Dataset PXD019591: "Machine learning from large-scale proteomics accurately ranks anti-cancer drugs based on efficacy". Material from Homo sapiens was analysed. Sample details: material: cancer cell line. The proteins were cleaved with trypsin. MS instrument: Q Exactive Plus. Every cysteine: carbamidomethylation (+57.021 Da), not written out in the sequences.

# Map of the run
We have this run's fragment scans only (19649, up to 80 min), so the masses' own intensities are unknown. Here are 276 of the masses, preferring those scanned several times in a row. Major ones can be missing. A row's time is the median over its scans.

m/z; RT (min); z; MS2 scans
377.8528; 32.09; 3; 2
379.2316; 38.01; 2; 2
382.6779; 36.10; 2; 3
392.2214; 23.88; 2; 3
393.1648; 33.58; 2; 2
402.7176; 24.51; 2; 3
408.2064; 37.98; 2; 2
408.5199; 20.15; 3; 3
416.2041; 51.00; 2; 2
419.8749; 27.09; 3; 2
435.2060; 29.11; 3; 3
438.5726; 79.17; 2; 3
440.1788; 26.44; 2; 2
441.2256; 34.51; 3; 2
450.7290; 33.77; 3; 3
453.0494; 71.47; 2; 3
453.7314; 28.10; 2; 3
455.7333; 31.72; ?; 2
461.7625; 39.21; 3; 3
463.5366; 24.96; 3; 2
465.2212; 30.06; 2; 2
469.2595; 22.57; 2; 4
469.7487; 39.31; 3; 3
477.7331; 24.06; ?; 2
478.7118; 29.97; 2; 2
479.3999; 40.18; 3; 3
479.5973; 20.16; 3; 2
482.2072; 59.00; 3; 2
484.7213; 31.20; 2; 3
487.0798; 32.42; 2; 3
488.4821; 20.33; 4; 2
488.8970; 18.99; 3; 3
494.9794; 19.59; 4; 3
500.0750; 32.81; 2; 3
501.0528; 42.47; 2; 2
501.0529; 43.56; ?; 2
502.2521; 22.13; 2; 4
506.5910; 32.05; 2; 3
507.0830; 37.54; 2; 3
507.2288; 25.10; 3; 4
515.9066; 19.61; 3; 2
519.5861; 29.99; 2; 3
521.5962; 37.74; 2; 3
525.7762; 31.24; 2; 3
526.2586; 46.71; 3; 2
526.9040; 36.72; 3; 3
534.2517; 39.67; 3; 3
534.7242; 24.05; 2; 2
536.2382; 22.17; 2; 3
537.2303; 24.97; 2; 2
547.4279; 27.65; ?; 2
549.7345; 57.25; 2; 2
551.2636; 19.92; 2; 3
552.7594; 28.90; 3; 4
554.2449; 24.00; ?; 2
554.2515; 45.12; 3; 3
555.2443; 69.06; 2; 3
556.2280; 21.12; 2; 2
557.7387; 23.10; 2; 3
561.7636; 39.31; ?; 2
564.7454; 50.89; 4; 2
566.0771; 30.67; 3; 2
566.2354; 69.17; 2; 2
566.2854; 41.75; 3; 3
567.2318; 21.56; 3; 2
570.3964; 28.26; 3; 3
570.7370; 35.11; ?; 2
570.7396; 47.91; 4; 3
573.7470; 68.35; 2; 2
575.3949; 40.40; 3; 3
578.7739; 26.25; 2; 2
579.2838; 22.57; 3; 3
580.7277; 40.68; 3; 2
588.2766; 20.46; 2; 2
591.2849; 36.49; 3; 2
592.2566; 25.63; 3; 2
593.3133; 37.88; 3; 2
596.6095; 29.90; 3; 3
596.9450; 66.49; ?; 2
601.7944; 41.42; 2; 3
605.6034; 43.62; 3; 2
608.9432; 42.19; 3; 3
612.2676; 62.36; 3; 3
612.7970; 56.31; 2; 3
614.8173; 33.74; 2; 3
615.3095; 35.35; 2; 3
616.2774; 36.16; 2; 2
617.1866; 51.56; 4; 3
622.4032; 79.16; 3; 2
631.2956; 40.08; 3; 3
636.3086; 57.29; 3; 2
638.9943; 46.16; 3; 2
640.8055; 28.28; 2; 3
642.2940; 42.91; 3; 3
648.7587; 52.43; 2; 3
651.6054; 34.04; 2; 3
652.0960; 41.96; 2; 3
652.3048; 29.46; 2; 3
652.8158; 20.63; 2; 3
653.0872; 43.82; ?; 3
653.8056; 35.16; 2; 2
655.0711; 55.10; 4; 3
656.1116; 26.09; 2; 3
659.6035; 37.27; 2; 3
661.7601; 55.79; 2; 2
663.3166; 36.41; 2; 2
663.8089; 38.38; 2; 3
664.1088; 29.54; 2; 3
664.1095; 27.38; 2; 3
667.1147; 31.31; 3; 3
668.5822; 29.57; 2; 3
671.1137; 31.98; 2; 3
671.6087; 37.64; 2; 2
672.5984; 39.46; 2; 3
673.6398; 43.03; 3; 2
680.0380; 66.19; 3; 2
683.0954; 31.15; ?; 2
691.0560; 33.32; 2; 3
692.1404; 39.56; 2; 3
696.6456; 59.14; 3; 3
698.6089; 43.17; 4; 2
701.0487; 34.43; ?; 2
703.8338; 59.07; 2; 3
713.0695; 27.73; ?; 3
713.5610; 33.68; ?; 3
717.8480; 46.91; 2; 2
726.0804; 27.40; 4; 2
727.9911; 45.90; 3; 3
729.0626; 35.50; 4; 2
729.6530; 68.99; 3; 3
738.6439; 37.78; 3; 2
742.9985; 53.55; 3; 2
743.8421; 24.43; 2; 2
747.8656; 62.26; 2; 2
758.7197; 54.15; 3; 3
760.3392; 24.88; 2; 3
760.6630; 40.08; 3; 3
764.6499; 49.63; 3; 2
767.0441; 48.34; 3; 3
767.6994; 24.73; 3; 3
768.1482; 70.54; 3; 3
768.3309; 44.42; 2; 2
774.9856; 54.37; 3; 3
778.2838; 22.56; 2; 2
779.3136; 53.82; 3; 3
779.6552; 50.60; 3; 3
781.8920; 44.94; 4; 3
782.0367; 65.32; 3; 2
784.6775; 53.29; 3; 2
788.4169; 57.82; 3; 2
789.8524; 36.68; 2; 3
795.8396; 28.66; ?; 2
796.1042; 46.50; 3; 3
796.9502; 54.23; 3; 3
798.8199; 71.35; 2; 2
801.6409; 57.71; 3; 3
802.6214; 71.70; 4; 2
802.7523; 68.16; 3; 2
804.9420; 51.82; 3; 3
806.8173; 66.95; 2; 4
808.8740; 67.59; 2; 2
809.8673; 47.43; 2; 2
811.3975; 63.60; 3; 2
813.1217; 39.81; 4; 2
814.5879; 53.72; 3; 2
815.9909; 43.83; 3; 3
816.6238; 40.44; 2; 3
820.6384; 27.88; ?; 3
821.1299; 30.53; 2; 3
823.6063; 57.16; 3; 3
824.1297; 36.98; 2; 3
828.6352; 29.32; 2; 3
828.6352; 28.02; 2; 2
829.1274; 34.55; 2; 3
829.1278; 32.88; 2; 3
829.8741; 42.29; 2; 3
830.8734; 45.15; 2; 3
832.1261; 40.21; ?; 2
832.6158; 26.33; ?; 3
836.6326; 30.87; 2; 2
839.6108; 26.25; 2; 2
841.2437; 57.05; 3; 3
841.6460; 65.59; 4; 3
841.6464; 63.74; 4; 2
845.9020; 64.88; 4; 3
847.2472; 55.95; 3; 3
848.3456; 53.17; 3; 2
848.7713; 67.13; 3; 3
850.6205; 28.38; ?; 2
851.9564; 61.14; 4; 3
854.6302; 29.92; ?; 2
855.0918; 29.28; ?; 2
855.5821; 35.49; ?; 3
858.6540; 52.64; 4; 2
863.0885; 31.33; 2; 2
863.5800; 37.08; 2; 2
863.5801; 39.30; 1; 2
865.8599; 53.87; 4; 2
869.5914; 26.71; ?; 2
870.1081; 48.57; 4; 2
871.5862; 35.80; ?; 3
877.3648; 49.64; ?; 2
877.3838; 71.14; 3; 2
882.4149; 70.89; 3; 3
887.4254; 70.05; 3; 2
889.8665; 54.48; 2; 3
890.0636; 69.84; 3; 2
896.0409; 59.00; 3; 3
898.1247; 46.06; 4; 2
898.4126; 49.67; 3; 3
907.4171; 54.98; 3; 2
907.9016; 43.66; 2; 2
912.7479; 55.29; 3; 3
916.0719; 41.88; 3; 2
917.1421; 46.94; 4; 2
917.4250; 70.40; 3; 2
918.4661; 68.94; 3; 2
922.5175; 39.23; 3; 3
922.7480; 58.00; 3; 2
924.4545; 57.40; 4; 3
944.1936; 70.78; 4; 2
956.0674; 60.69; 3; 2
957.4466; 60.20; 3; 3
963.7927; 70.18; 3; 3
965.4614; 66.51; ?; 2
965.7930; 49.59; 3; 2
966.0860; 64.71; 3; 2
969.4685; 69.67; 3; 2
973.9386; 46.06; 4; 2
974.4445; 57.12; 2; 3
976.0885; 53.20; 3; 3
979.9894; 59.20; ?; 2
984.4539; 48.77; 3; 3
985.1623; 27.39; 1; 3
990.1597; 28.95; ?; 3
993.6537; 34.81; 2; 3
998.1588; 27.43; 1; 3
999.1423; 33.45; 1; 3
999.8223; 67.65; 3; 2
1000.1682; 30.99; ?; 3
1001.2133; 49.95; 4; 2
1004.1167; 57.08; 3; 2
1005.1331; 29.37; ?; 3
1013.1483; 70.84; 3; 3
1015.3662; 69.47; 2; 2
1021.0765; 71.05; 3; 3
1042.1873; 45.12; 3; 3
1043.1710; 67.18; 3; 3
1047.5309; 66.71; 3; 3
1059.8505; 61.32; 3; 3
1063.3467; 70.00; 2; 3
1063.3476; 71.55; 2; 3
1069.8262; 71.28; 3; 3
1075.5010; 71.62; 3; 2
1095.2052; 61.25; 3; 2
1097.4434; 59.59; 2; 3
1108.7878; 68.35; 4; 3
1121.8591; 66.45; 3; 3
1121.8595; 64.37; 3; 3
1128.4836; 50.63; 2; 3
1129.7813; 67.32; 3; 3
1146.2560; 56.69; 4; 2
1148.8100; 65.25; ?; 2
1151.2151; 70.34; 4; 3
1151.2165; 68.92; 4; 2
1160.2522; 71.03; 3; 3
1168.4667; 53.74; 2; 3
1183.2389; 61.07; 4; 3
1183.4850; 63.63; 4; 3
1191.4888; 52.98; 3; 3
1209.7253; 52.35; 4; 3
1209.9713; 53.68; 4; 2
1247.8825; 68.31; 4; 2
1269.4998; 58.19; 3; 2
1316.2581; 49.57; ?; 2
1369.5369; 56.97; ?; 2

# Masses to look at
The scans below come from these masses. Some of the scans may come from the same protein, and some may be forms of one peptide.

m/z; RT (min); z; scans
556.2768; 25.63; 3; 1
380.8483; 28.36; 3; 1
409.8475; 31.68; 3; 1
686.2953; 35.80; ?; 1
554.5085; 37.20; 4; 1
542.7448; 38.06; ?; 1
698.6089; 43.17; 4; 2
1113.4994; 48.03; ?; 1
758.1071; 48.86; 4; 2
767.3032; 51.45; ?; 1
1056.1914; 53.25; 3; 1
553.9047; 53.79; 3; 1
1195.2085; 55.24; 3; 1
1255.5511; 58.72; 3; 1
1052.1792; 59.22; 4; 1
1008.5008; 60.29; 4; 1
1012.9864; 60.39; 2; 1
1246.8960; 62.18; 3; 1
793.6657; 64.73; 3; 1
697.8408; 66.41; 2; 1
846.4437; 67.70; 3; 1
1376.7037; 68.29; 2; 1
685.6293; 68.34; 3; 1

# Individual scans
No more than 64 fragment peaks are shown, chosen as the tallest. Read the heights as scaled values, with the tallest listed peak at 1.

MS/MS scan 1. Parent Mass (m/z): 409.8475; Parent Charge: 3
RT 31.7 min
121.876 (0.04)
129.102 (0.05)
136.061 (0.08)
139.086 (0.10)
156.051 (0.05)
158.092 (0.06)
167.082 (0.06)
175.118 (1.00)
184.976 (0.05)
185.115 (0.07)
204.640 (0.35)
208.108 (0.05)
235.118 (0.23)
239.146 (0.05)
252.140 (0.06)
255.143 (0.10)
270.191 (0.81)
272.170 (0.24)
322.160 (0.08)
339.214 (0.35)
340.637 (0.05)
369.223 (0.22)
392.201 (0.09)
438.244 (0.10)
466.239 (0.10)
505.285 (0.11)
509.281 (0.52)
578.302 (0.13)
Candidates, best first:
1) RLS(ph)PSAS(ph)PPR: fairly confident
2) RLSPS(ph)AS(ph)PPR: doubtful
Too few site-determining ions to place the modification firmly.
Marked peaks for the leading candidate:
  158.09 y1-NH3
  175.12 y1
  185.12 y3++
  255.14 y2-NH3
  270.19 b2
  272.17 y2
  339.21 b3-H3PO4
  369.22 y3
  438.24 y4-H3PO4
  509.28 y5-H3PO4

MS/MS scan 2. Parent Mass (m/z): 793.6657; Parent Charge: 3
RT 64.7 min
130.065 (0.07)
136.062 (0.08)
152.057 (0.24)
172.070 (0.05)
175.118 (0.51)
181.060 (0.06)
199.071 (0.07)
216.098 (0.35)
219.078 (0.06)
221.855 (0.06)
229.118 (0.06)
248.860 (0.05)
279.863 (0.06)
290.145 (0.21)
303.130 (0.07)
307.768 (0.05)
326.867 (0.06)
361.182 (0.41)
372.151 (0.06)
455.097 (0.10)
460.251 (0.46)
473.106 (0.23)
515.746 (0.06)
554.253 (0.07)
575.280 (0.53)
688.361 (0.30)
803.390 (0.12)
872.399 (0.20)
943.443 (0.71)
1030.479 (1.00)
Candidates, best first:
1) SQSSSLLDMGNMSAS(ph)DLDVADR: confident
Marked peaks:
  172.07 int GN
  175.12 y1
  199.07 b2-NH3
  216.10 b2
  219.08 int MS
  229.12 int LD
  290.15 y2
  303.13 b3
  361.18 y3
  372.15 b4-H2O
  460.25 y4
  515.75 y10-H3PO4++
  575.28 y5
  688.36 y6
  803.39 y7
  943.44 y9-H3PO4
  1030.48 y10-H3PO4

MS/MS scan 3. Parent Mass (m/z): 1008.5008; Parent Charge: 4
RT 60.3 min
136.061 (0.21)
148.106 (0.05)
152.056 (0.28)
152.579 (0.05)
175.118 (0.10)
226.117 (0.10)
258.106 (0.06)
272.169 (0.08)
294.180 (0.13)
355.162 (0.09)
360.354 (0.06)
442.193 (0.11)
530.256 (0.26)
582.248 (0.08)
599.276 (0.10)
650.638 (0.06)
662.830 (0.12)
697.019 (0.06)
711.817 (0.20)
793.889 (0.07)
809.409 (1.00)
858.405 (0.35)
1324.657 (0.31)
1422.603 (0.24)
Candidates, best first:
1) SPQESALLFIPVHSPSTEGPQLPPVPAATQEKS(ph)PEER: tentative
Marked peaks:
  175.12 y1
  226.12 int PQ
  258.11 int QE
  294.18 int PPV
  355.16 int PQE
  442.19 b4
  530.26 y4
  582.25 b6-H2O
  599.28 y5-H3PO4
  662.83 y12-H3PO4++
  711.82 y12++
  809.41 b8-NH3
  858.41 y15++
  1324.66 y12-H3PO4
  1422.60 y12

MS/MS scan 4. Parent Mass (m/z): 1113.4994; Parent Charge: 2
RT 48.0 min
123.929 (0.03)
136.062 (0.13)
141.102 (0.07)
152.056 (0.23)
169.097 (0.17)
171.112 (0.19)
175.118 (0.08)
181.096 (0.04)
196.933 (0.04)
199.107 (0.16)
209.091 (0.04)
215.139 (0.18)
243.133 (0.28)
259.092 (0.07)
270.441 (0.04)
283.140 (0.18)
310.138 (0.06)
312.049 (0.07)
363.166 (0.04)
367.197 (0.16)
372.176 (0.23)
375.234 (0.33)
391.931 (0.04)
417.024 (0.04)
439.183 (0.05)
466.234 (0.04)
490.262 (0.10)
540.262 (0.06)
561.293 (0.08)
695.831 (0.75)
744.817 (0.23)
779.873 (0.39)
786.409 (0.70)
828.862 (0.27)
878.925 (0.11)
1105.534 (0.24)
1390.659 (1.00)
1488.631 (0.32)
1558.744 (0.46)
Candidates, best first:
1) LEEPTPAPSTSYS(ph)PQADSLR: fairly confident
2) LEEPTPAPSTS(ph)YSPQADSLR: doubtful
Too few site-determining ions to place the modification firmly.
Marked peaks for the leading candidate:
  141.10 int PA-CO
  169.10 int PA
  171.11 int PT-CO
  175.12 y1
  181.10 int PT-H2O
  199.11 int PT
  215.14 a2
  243.13 b2
  259.09 int EE
  367.20 int PTPA
  372.18 b3
  375.23 y3
  439.18 int STSY
  490.26 y4
  561.29 y5
  695.83 y13-H3PO4++
  744.82 y13++
  779.87 y15-H3PO4++
  786.41 y7
  828.86 y15++
  878.93 y17-H3PO4++
  1105.53 y10-H3PO4
  1390.66 y13-H3PO4
  1488.63 y13
  1558.74 y15-H3PO4

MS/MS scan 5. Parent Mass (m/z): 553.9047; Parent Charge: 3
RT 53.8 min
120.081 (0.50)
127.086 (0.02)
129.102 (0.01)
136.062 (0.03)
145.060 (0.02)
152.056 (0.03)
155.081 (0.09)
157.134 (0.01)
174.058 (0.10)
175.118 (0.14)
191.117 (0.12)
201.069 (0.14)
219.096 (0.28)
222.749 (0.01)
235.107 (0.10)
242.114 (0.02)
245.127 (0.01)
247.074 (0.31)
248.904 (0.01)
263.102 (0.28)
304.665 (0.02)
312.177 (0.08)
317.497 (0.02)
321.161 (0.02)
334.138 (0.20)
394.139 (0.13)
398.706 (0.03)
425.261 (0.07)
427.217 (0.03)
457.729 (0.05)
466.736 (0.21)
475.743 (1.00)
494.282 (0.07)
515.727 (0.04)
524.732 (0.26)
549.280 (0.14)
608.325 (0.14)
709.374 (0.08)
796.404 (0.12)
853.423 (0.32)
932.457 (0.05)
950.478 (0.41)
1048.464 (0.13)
Candidates, best first:
1) MDFAFPGSTNS(ph)LHR: confident
Marked peaks:
  120.08 immonium F
  127.09 int PG-CO
  145.06 int GS
  155.08 int PG
  175.12 y1
  235.11 int DF-CO
  242.11 int PGS
  245.13 int FP
  247.07 b2
  263.10 int DF
  304.67 y5-H3PO4++
  312.18 y2
  334.14 int DFA
  394.14 b3
  398.71 y7-H3PO4++
  425.26 y3
  427.22 y8-H3PO4++
  475.74 y9-H3PO4++
  494.28 y4-H3PO4
  515.73 y9-H2O++
  524.73 y9++
  549.28 y10-H3PO4++
  608.33 y5-H3PO4
  709.37 y6-H3PO4
  796.40 y7-H3PO4
  853.42 y8-H3PO4
  950.48 y9-H3PO4

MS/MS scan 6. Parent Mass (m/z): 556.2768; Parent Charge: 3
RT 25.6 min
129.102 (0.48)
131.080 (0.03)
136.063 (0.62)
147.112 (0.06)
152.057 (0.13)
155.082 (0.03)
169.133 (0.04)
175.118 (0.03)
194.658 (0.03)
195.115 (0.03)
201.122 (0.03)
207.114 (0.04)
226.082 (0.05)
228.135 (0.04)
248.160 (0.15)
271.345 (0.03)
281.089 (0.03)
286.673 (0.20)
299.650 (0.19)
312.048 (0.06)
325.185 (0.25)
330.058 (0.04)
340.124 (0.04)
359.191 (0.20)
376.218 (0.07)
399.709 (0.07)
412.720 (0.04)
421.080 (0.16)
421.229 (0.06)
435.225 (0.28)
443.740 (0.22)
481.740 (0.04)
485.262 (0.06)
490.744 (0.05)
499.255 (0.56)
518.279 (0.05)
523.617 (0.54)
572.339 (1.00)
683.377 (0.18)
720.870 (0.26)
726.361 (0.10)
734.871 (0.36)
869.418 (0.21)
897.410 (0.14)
Candidates, best first:
1) KS(ph)REDLSAQPVQTK: leaning
2) KSREDLS(ph)AQPVQTK: doubtful
Too few site-determining ions to place the modification firmly.
Marked peaks for the leading candidate:
  129.10 y1-H2O
  147.11 y1
  201.12 int LS
  228.14 int VQ
  248.16 y2
  286.67 y5++
  299.65 b5-H3PO4++
  325.19 int QPV
  340.12 b5-NH3++
  359.19 y3-NH3
  376.22 y3
  399.71 b7-H3PO4++
  435.23 b8-H3PO4++
  499.26 b9-H3PO4++
  523.62 precursor-H3PO4+++
  572.34 y5
  683.38 y6-NH3
  720.87 y13-H3PO4++

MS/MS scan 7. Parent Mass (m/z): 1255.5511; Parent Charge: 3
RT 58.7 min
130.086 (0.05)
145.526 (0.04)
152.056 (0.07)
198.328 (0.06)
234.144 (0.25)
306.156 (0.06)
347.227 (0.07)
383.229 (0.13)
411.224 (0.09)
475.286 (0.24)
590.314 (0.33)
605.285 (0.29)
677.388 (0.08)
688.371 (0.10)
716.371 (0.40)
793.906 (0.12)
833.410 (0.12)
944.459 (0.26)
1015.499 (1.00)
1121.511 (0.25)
Candidates, best first:
1) QSLVPAHPMAPPS(ph)PSTTSSNNNSSSSSNSGWDQLSK: doubtful
2) QSLVPAHPMAPPSPSTTSSNNNSS(ph)SSSNSGWDQLSK: doubtful
3) QSLVPAHPMAPPSPSTTSSNNNS(ph)SSSSNSGWDQLSK: doubtful
Too few site-determining ions to place the modification firmly.
Marked peaks for the leading candidate:
  130.09 y1-NH3
  234.14 y2
  306.16 int PAH
  347.23 y3
  411.22 b4-NH3
  475.29 y4
  590.31 y5
  605.29 int PAHPMA
  716.37 b7-NH3
  833.41 y7
  944.46 b9-NH3
  1015.50 b10-NH3
  1121.51 y10

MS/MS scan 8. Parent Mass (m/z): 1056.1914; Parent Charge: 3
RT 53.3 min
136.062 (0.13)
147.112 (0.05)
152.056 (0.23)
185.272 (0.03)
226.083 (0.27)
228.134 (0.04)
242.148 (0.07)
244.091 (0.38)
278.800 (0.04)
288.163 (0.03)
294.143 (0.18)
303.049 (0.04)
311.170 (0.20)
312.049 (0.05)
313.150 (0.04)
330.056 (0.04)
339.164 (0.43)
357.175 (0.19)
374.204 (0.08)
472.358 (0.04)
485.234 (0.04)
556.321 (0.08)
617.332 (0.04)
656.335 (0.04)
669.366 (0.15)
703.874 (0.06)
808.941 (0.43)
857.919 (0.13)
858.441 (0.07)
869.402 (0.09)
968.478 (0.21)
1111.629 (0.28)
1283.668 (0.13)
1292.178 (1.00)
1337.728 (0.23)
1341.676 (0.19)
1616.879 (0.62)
Candidates, best first:
1) ENLQPQSSGVQGQVPIS(ph)PEPLQRPEMLK: fairly confident
Marked peaks:
  147.11 y1
  226.08 b2-H2O
  228.13 int NL
  242.15 int LQ
  244.09 b2
  313.15 int PQS
  339.16 b3-H2O
  357.18 b3
  374.20 y3-NH3
  485.23 b4
  556.32 y9++
  617.33 y5
  669.37 y11++
  703.87 y12-H3PO4++
  808.94 y14-H3PO4++
  857.92 y14++
  1111.63 y9
  1337.73 y11
  1341.68 y24++
  1616.88 y14-H3PO4

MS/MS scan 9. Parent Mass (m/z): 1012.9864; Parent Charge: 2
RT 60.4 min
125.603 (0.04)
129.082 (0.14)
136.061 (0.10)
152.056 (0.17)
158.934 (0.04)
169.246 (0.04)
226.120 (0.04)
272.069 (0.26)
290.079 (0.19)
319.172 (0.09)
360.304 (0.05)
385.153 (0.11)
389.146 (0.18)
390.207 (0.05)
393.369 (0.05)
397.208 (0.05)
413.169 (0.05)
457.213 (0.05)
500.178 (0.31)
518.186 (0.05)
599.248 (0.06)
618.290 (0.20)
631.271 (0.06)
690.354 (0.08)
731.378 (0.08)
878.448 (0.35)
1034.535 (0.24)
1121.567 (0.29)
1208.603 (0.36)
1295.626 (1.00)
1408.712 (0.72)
Candidates, best first:
1) ECLDVLSSSGVFLNNASGR: confident
Marked peaks:
  272.07 b2-H2O
  290.08 b2
  319.17 y3
  385.15 b3-H2O
  389.15 int CLD
  390.21 y4
  500.18 b4-H2O
  518.19 b4
  599.25 b5-H2O
  618.29 y6
  731.38 y7
  878.45 y8
  1034.54 y10
  1121.57 y11
  1208.60 y12
  1295.63 y13
  1408.71 y14

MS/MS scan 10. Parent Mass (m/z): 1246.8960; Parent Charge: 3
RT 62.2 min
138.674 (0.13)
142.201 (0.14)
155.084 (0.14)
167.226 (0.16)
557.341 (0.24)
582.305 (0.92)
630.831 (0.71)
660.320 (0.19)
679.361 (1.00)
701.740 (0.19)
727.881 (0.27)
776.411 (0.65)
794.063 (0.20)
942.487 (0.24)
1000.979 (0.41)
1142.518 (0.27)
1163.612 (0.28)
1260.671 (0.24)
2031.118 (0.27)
Candidates, best first: no reliable match

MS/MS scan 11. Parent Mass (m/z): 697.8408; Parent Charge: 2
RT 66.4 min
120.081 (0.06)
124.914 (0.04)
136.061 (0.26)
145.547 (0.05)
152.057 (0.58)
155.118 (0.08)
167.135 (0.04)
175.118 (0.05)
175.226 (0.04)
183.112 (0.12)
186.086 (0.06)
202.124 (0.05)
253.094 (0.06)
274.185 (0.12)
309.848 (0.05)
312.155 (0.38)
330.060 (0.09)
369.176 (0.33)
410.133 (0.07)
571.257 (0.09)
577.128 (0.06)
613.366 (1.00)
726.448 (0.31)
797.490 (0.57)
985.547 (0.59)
Candidates, best first:
1) S(ph)LEGMALPLEVR: confident
Marked peaks:
  175.12 y1
  183.11 b2-H3PO4
  253.09 a2
  274.19 y2
  312.16 b3-H3PO4
  369.18 b4-H3PO4
  410.13 b3
  571.26 b6-H3PO4
  613.37 y5
  726.45 y6
  797.49 y7
  985.55 y9

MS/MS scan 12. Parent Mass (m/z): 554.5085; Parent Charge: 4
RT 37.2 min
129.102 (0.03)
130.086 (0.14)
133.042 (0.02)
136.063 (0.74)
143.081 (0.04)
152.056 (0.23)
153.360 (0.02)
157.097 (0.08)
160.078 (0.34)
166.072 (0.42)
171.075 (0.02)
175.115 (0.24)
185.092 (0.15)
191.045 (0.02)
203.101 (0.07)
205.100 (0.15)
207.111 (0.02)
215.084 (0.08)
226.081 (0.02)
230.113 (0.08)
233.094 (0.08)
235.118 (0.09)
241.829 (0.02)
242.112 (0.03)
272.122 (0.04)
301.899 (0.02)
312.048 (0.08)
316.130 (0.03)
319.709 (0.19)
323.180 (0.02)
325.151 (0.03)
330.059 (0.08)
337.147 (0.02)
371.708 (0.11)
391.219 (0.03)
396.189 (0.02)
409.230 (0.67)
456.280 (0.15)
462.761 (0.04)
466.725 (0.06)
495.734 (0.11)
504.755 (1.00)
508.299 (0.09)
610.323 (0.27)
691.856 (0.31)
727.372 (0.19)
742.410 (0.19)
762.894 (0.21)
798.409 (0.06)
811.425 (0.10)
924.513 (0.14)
Candidates, best first:
1) MTTTSAAAYGTHLS(ph)PHVPHR: confident
Marked peaks:
  205.10 a2
  215.08 b2-H2O
  230.11 int SAA
  233.09 b2
  316.13 b3-H2O
  323.18 y5++
  371.71 y6++
  391.22 y3-H2O
  409.23 y3
  462.76 y8-H3PO4++
  508.30 y4
  610.32 y11-H3PO4++
  691.86 y12-H3PO4++
  727.37 y13-H3PO4++
  742.41 y6
  762.89 y14-H3PO4++
  798.41 y15-H3PO4++
  811.43 y7-H3PO4
  924.51 y8-H3PO4

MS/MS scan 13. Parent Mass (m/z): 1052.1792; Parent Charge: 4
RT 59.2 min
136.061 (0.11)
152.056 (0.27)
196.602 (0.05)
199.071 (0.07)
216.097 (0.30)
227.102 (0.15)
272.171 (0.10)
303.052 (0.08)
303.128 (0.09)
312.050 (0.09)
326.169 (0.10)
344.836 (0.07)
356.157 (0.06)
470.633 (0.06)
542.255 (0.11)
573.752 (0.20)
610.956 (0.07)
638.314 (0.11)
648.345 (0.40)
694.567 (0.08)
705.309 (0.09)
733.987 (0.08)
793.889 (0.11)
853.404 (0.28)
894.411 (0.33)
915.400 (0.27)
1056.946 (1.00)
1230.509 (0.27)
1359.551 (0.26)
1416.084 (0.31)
Candidates, best first:
1) SQSASVES(ph)IPEVLEECTS(ph)PADHSDSASVHDMDYVNPR: doubtful
2) SQSAS(ph)VESIPEVLEECTS(ph)PADHSDSASVHDMDYVNPR: doubtful
3) SQSAS(ph)VES(ph)IPEVLEECTSPADHSDSASVHDMDYVNPR: doubtful
Too few site-determining ions to place the modification firmly.
Marked peaks for the leading candidate:
  199.07 b2-NH3
  216.10 b2
  227.10 int PE
  272.17 y2
  303.13 b3
  326.17 int PEV
  356.16 b4-H2O
  542.26 b6-H2O
  573.75 y9++
  648.35 y5
  894.41 y7
  915.40 y16++
  1056.95 y19++

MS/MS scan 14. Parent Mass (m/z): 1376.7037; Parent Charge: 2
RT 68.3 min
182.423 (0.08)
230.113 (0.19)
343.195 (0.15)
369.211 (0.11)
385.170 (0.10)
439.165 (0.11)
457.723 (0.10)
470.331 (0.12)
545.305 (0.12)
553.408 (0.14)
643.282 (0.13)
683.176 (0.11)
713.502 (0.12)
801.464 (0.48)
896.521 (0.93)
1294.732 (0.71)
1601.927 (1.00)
Candidates, best first:
1) TQLWAS(ph)EPGTPPLPTSLPSQNPILK: tentative
2) TQLWASEPGT(ph)PPLPTSLPSQNPILK: doubtful
Too few site-determining ions to place the modification firmly.
Marked peaks for the leading candidate:
  230.11 b2
  343.20 b3
  385.17 int EPGT
  470.33 y4
  801.46 y15++
  896.52 y8
  1294.73 y12
  1601.93 y15

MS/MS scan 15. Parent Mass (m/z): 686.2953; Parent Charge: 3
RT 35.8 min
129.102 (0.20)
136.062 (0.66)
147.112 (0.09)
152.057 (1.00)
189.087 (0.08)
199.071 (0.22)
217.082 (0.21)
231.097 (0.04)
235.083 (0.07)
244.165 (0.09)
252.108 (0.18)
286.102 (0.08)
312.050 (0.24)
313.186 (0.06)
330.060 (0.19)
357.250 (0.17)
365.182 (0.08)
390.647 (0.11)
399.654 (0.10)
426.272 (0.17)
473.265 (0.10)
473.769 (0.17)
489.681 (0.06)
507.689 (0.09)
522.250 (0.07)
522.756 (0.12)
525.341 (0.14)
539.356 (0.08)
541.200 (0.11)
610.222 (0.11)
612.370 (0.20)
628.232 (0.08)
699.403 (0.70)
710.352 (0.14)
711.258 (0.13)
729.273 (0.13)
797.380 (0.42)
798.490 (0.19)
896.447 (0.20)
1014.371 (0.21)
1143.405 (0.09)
Candidates, best first:
1) NHSDSSTSESEVSSVS(ph)PLK: confident
Marked peaks:
  129.10 y1-H2O
  147.11 y1
  189.09 int ST
  199.07 int SE-H2O
  217.08 int SE
  235.08 b2-NH3
  252.11 b2
  357.25 y3
  399.65 b8-H2O++
  426.27 y4-H3PO4
  507.69 b10-H2O++
  525.34 y5-H3PO4
  541.20 b5
  610.22 b6-H2O
  612.37 y6-H3PO4
  628.23 b6
  699.40 y7-H3PO4
  710.35 y6
  729.27 b7
  797.38 y7
  896.45 y8
  1014.37 b10-H2O

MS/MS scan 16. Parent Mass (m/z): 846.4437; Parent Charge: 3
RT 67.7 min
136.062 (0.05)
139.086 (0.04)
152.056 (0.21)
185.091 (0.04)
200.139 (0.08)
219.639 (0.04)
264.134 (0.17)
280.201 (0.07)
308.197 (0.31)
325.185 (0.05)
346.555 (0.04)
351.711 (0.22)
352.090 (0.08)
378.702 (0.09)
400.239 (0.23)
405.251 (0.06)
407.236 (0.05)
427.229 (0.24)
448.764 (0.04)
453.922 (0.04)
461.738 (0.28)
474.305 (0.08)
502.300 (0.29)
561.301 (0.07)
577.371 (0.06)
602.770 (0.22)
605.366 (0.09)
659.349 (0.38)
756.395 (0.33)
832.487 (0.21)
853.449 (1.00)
Candidates, best first:
1) NLPPLPSLPPPPLPSS(ph)PPPSSVNR: leaning
2) NLPPLPSLPPPPLPS(ph)SPPPSSVNR: doubtful
Too few site-determining ions to place the modification firmly.
Marked peaks for the leading candidate:
  185.09 int PS
  200.14 a2
  308.20 int LPP
  325.19 b3
  352.09 int PSS(ph)
  378.70 y7++
  405.25 int PPLP
  427.23 y8++
  461.74 y9-H3PO4++
  502.30 int PPPPL
  602.77 y11++
  605.37 int PPLPSL
  659.35 y6
  756.40 y7
  832.49 b8
  853.45 y8

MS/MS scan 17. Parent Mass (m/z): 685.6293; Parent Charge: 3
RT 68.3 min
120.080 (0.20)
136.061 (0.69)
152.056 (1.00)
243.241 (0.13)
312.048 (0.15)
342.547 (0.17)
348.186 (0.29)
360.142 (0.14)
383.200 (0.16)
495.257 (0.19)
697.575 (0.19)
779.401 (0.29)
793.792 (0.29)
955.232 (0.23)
Candidates, best first:
1) LTDEDFS(ph)PFGSGGGLFSGGK: tentative
2) LTDEDFSPFGS(ph)GGGLFSGGK: doubtful
3) LT(ph)DEDFSPFGSGGGLFSGGK: doubtful
Too few site-determining ions to place the modification firmly.
Marked peaks for the leading candidate:
  120.08 immonium F
  348.19 y4
  495.26 y5
  779.40 y9

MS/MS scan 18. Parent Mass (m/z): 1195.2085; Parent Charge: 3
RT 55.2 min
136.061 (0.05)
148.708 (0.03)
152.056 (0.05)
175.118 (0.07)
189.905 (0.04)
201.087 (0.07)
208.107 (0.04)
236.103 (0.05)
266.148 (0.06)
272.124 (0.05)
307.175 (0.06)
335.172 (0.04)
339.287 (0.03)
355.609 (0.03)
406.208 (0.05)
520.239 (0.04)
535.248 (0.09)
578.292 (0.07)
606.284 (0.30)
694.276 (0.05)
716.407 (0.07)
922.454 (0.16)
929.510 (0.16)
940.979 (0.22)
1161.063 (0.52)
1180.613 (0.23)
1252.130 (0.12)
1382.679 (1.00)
Candidates, best first:
1) AEASS(ph)PVPYLS(ph)PETNPASSTSAVNHNVNLTNVR: tentative
2) AEAS(ph)SPVPYLS(ph)PETNPASSTSAVNHNVNLTNVR: doubtful
3) AEASS(ph)PVPYLSPET(ph)NPASSTSAVNHNVNLTNVR: doubtful
Too few site-determining ions to place the modification firmly.
Marked peaks for the leading candidate:
  175.12 y1
  201.09 b2
  272.12 b3
  716.41 y6
  929.51 y8
  940.98 y18++
  1180.61 y10
  1382.68 y26-H3PO4++

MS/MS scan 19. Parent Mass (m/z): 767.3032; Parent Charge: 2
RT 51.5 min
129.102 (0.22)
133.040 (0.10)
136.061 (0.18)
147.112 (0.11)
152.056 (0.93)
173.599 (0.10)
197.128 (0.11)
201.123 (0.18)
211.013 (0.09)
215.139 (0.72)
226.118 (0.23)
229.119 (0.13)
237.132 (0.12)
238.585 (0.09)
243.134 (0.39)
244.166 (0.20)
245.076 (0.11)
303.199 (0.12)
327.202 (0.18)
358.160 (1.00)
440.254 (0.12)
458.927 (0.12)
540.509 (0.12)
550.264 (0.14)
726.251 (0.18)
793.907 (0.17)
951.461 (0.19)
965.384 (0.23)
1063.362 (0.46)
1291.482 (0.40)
Candidates, best first:
1) LEDLDTCMMT(ph)PK: fairly confident
Marked peaks:
  129.10 y1-H2O
  147.11 y1
  201.12 int DL-CO
  215.14 a2
  229.12 int DL
  243.13 b2
  244.17 y2
  245.08 int ED
  327.20 y3-H3PO4
  358.16 b3
  965.38 y8-H3PO4
  1063.36 y8
  1291.48 y10

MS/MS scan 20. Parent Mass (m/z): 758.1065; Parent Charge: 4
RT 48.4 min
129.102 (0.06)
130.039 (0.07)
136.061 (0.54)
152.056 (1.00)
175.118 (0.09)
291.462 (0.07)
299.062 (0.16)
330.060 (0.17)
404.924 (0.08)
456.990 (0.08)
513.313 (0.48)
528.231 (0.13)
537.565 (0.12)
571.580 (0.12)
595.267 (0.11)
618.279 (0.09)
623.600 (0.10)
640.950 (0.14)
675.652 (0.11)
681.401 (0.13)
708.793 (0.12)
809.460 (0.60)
Candidates, best first: no confident match

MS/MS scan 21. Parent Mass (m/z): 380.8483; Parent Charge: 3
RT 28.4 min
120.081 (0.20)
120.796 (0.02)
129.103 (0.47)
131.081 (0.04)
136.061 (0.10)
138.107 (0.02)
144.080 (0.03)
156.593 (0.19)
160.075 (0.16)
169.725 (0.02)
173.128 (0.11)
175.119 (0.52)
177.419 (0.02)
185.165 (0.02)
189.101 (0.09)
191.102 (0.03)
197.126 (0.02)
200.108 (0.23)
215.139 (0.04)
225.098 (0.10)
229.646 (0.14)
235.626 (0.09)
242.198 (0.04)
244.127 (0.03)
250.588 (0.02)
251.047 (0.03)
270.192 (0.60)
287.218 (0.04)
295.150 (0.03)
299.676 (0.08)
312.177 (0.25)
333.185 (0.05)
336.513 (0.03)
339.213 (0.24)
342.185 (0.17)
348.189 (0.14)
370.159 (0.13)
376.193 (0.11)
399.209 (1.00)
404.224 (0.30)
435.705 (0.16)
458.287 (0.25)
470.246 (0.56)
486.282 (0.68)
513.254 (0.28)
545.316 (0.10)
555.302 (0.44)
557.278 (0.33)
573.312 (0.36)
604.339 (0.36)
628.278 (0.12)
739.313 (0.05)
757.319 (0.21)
Candidates, best first:
1) RIS(ph)FSASHR: confident
Marked peaks:
  120.08 immonium F
  156.59 y2++
  175.12 y1
  191.10 y3-H2O++
  200.11 y3++
  225.10 int SH
  235.63 y4++
  242.20 a2
  270.19 b2
  295.15 y2-NH3
  312.18 y2
  339.21 b3-H3PO4
  348.19 precursor-H3PO4+++
  399.21 y3
  470.25 y4
  486.28 b4-H3PO4
  557.28 y5
  573.31 b5-H3PO4

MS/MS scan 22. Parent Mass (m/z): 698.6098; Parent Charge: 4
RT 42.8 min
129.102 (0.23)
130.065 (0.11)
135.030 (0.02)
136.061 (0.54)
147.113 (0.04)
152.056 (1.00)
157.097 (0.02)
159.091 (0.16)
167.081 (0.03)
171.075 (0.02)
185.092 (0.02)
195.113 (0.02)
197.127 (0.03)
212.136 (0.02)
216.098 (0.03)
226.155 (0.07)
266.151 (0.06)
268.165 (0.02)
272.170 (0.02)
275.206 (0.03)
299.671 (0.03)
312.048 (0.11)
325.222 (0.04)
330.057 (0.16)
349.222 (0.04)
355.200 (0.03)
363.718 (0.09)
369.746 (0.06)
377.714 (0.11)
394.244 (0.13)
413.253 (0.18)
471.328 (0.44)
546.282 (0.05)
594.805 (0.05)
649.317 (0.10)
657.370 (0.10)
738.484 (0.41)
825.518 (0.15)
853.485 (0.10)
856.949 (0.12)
Candidates, best first:
1) KPPAPPS(ph)PVQSQSPSTNWSPAVPVKK: fairly confident
Marked peaks:
  129.10 y1-H2O
  147.11 y1
  159.09 immonium W
  226.16 b2
  266.15 int PPA
  268.17 int PAV
  275.21 y2
  325.22 int PVK
  355.20 int SPAV
  369.75 y7++
  377.71 b8-H3PO4++
  394.24 b4
  471.33 y4
  738.48 y7
  825.52 y8
  853.49 b9-H3PO4
  856.95 y16++

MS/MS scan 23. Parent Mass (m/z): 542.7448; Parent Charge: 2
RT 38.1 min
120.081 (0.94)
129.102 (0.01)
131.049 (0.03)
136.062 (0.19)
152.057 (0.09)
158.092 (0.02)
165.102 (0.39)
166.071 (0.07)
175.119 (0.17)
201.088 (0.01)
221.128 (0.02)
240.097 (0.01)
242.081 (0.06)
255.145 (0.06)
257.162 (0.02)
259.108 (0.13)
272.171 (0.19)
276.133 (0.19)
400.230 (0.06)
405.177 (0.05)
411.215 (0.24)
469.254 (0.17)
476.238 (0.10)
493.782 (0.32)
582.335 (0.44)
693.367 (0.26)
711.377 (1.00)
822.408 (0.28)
Candidates, best first:
1) FQELS(ph)QPR: confident
Marked peaks:
  120.08 immonium F
  158.09 y1-NH3
  175.12 y1
  255.15 y2-NH3
  259.11 b2-NH3
  272.17 y2
  276.13 b2
  400.23 y3
  405.18 b3
  469.25 y4-H3PO4
  582.34 y5-H3PO4
  711.38 y6-H3PO4

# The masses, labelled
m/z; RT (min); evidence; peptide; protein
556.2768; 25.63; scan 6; KS(ph)REDLSAQPVQTK (site uncertain); TJP1
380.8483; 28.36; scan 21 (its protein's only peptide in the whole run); RIS(ph)FSASHR; PTS (rests on one peptide)
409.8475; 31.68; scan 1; RLS(ph)PSAS(ph)PPR (site uncertain); SRRM1
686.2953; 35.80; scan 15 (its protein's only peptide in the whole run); NHSDSSTSESEVSSVS(ph)PLK; PPP4R2 (rests on one peptide)
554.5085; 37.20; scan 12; MTTTSAAAYGTHLS(ph)PHVPHR; ITGB4
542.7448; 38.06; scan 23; FQELS(ph)QPR; SPAG9
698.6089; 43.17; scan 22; KPPAPPS(ph)PVQSQSPSTNWSPAVPVKK; SRRM1
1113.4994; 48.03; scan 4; LEEPTPAPSTSYS(ph)PQADSLR (site uncertain); TJP1
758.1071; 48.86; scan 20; unassigned; -
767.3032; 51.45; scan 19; LEDLDTCMMT(ph)PK; CARMIL1
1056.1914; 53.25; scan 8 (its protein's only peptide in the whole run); ENLQPQSSGVQGQVPIS(ph)PEPLQRPEMLK; CUEDC2 (rests on one peptide)
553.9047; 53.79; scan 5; MDFAFPGSTNS(ph)LHR; ITGB4
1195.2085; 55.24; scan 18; AEASS(ph)PVPYLS(ph)PETNPASSTSAVNHNVNLTNVR (uncertain); TJP1, if the peptide is right
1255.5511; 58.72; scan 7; QSLVPAHPMAPPS(ph)PSTTSSNNNSSSSSNSGWDQLSK (only a guess); RBMS1, if the peptide is right
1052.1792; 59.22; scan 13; SQSASVES(ph)IPEVLEECTS(ph)PADHSDSASVHDMDYVNPR (only a guess); GBF1, if the peptide is right
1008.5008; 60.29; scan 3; SPQESALLFIPVHSPSTEGPQLPPVPAATQEKS(ph)PEER (uncertain); MICAL3, if the peptide is right
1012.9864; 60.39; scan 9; ECLDVLSSSGVFLNNASGR; DST
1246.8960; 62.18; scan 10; unassigned; -
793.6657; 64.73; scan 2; SQSSSLLDMGNMSAS(ph)DLDVADR; EXOC1 (or a close relative)
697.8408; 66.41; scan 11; S(ph)LEGMALPLEVR; DIP2C
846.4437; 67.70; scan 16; NLPPLPSLPPPPLPSS(ph)PPPSSVNR (site uncertain); DENND2A
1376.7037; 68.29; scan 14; TQLWAS(ph)EPGTPPLPTSLPSQNPILK (site uncertain); SRRT
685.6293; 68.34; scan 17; LTDEDFS(ph)PFGSGGGLFSGGK (only a guess); WASHC2A (or a close relative), if the peptide is right

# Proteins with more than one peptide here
- Scans 1 and 22: 2 peptides of Serine/arginine repetitive matrix protein 1 (SRRM1, Q8IYB3). These scans cover residues 387-396 and 763-788 of its 904 residues.
- Scans 4 and 6: 2 peptides of Tight junction protein 1 (TJP1, Q07157). These scans cover residues 616-629 and 956-975 of its 1748 residues. Scan 18 may belong here too.
- Scans 5 and 12: 2 peptides of Integrin beta-4 (ITGB4, P16144). These scans cover residues 1447-1480 of its 1822 residues.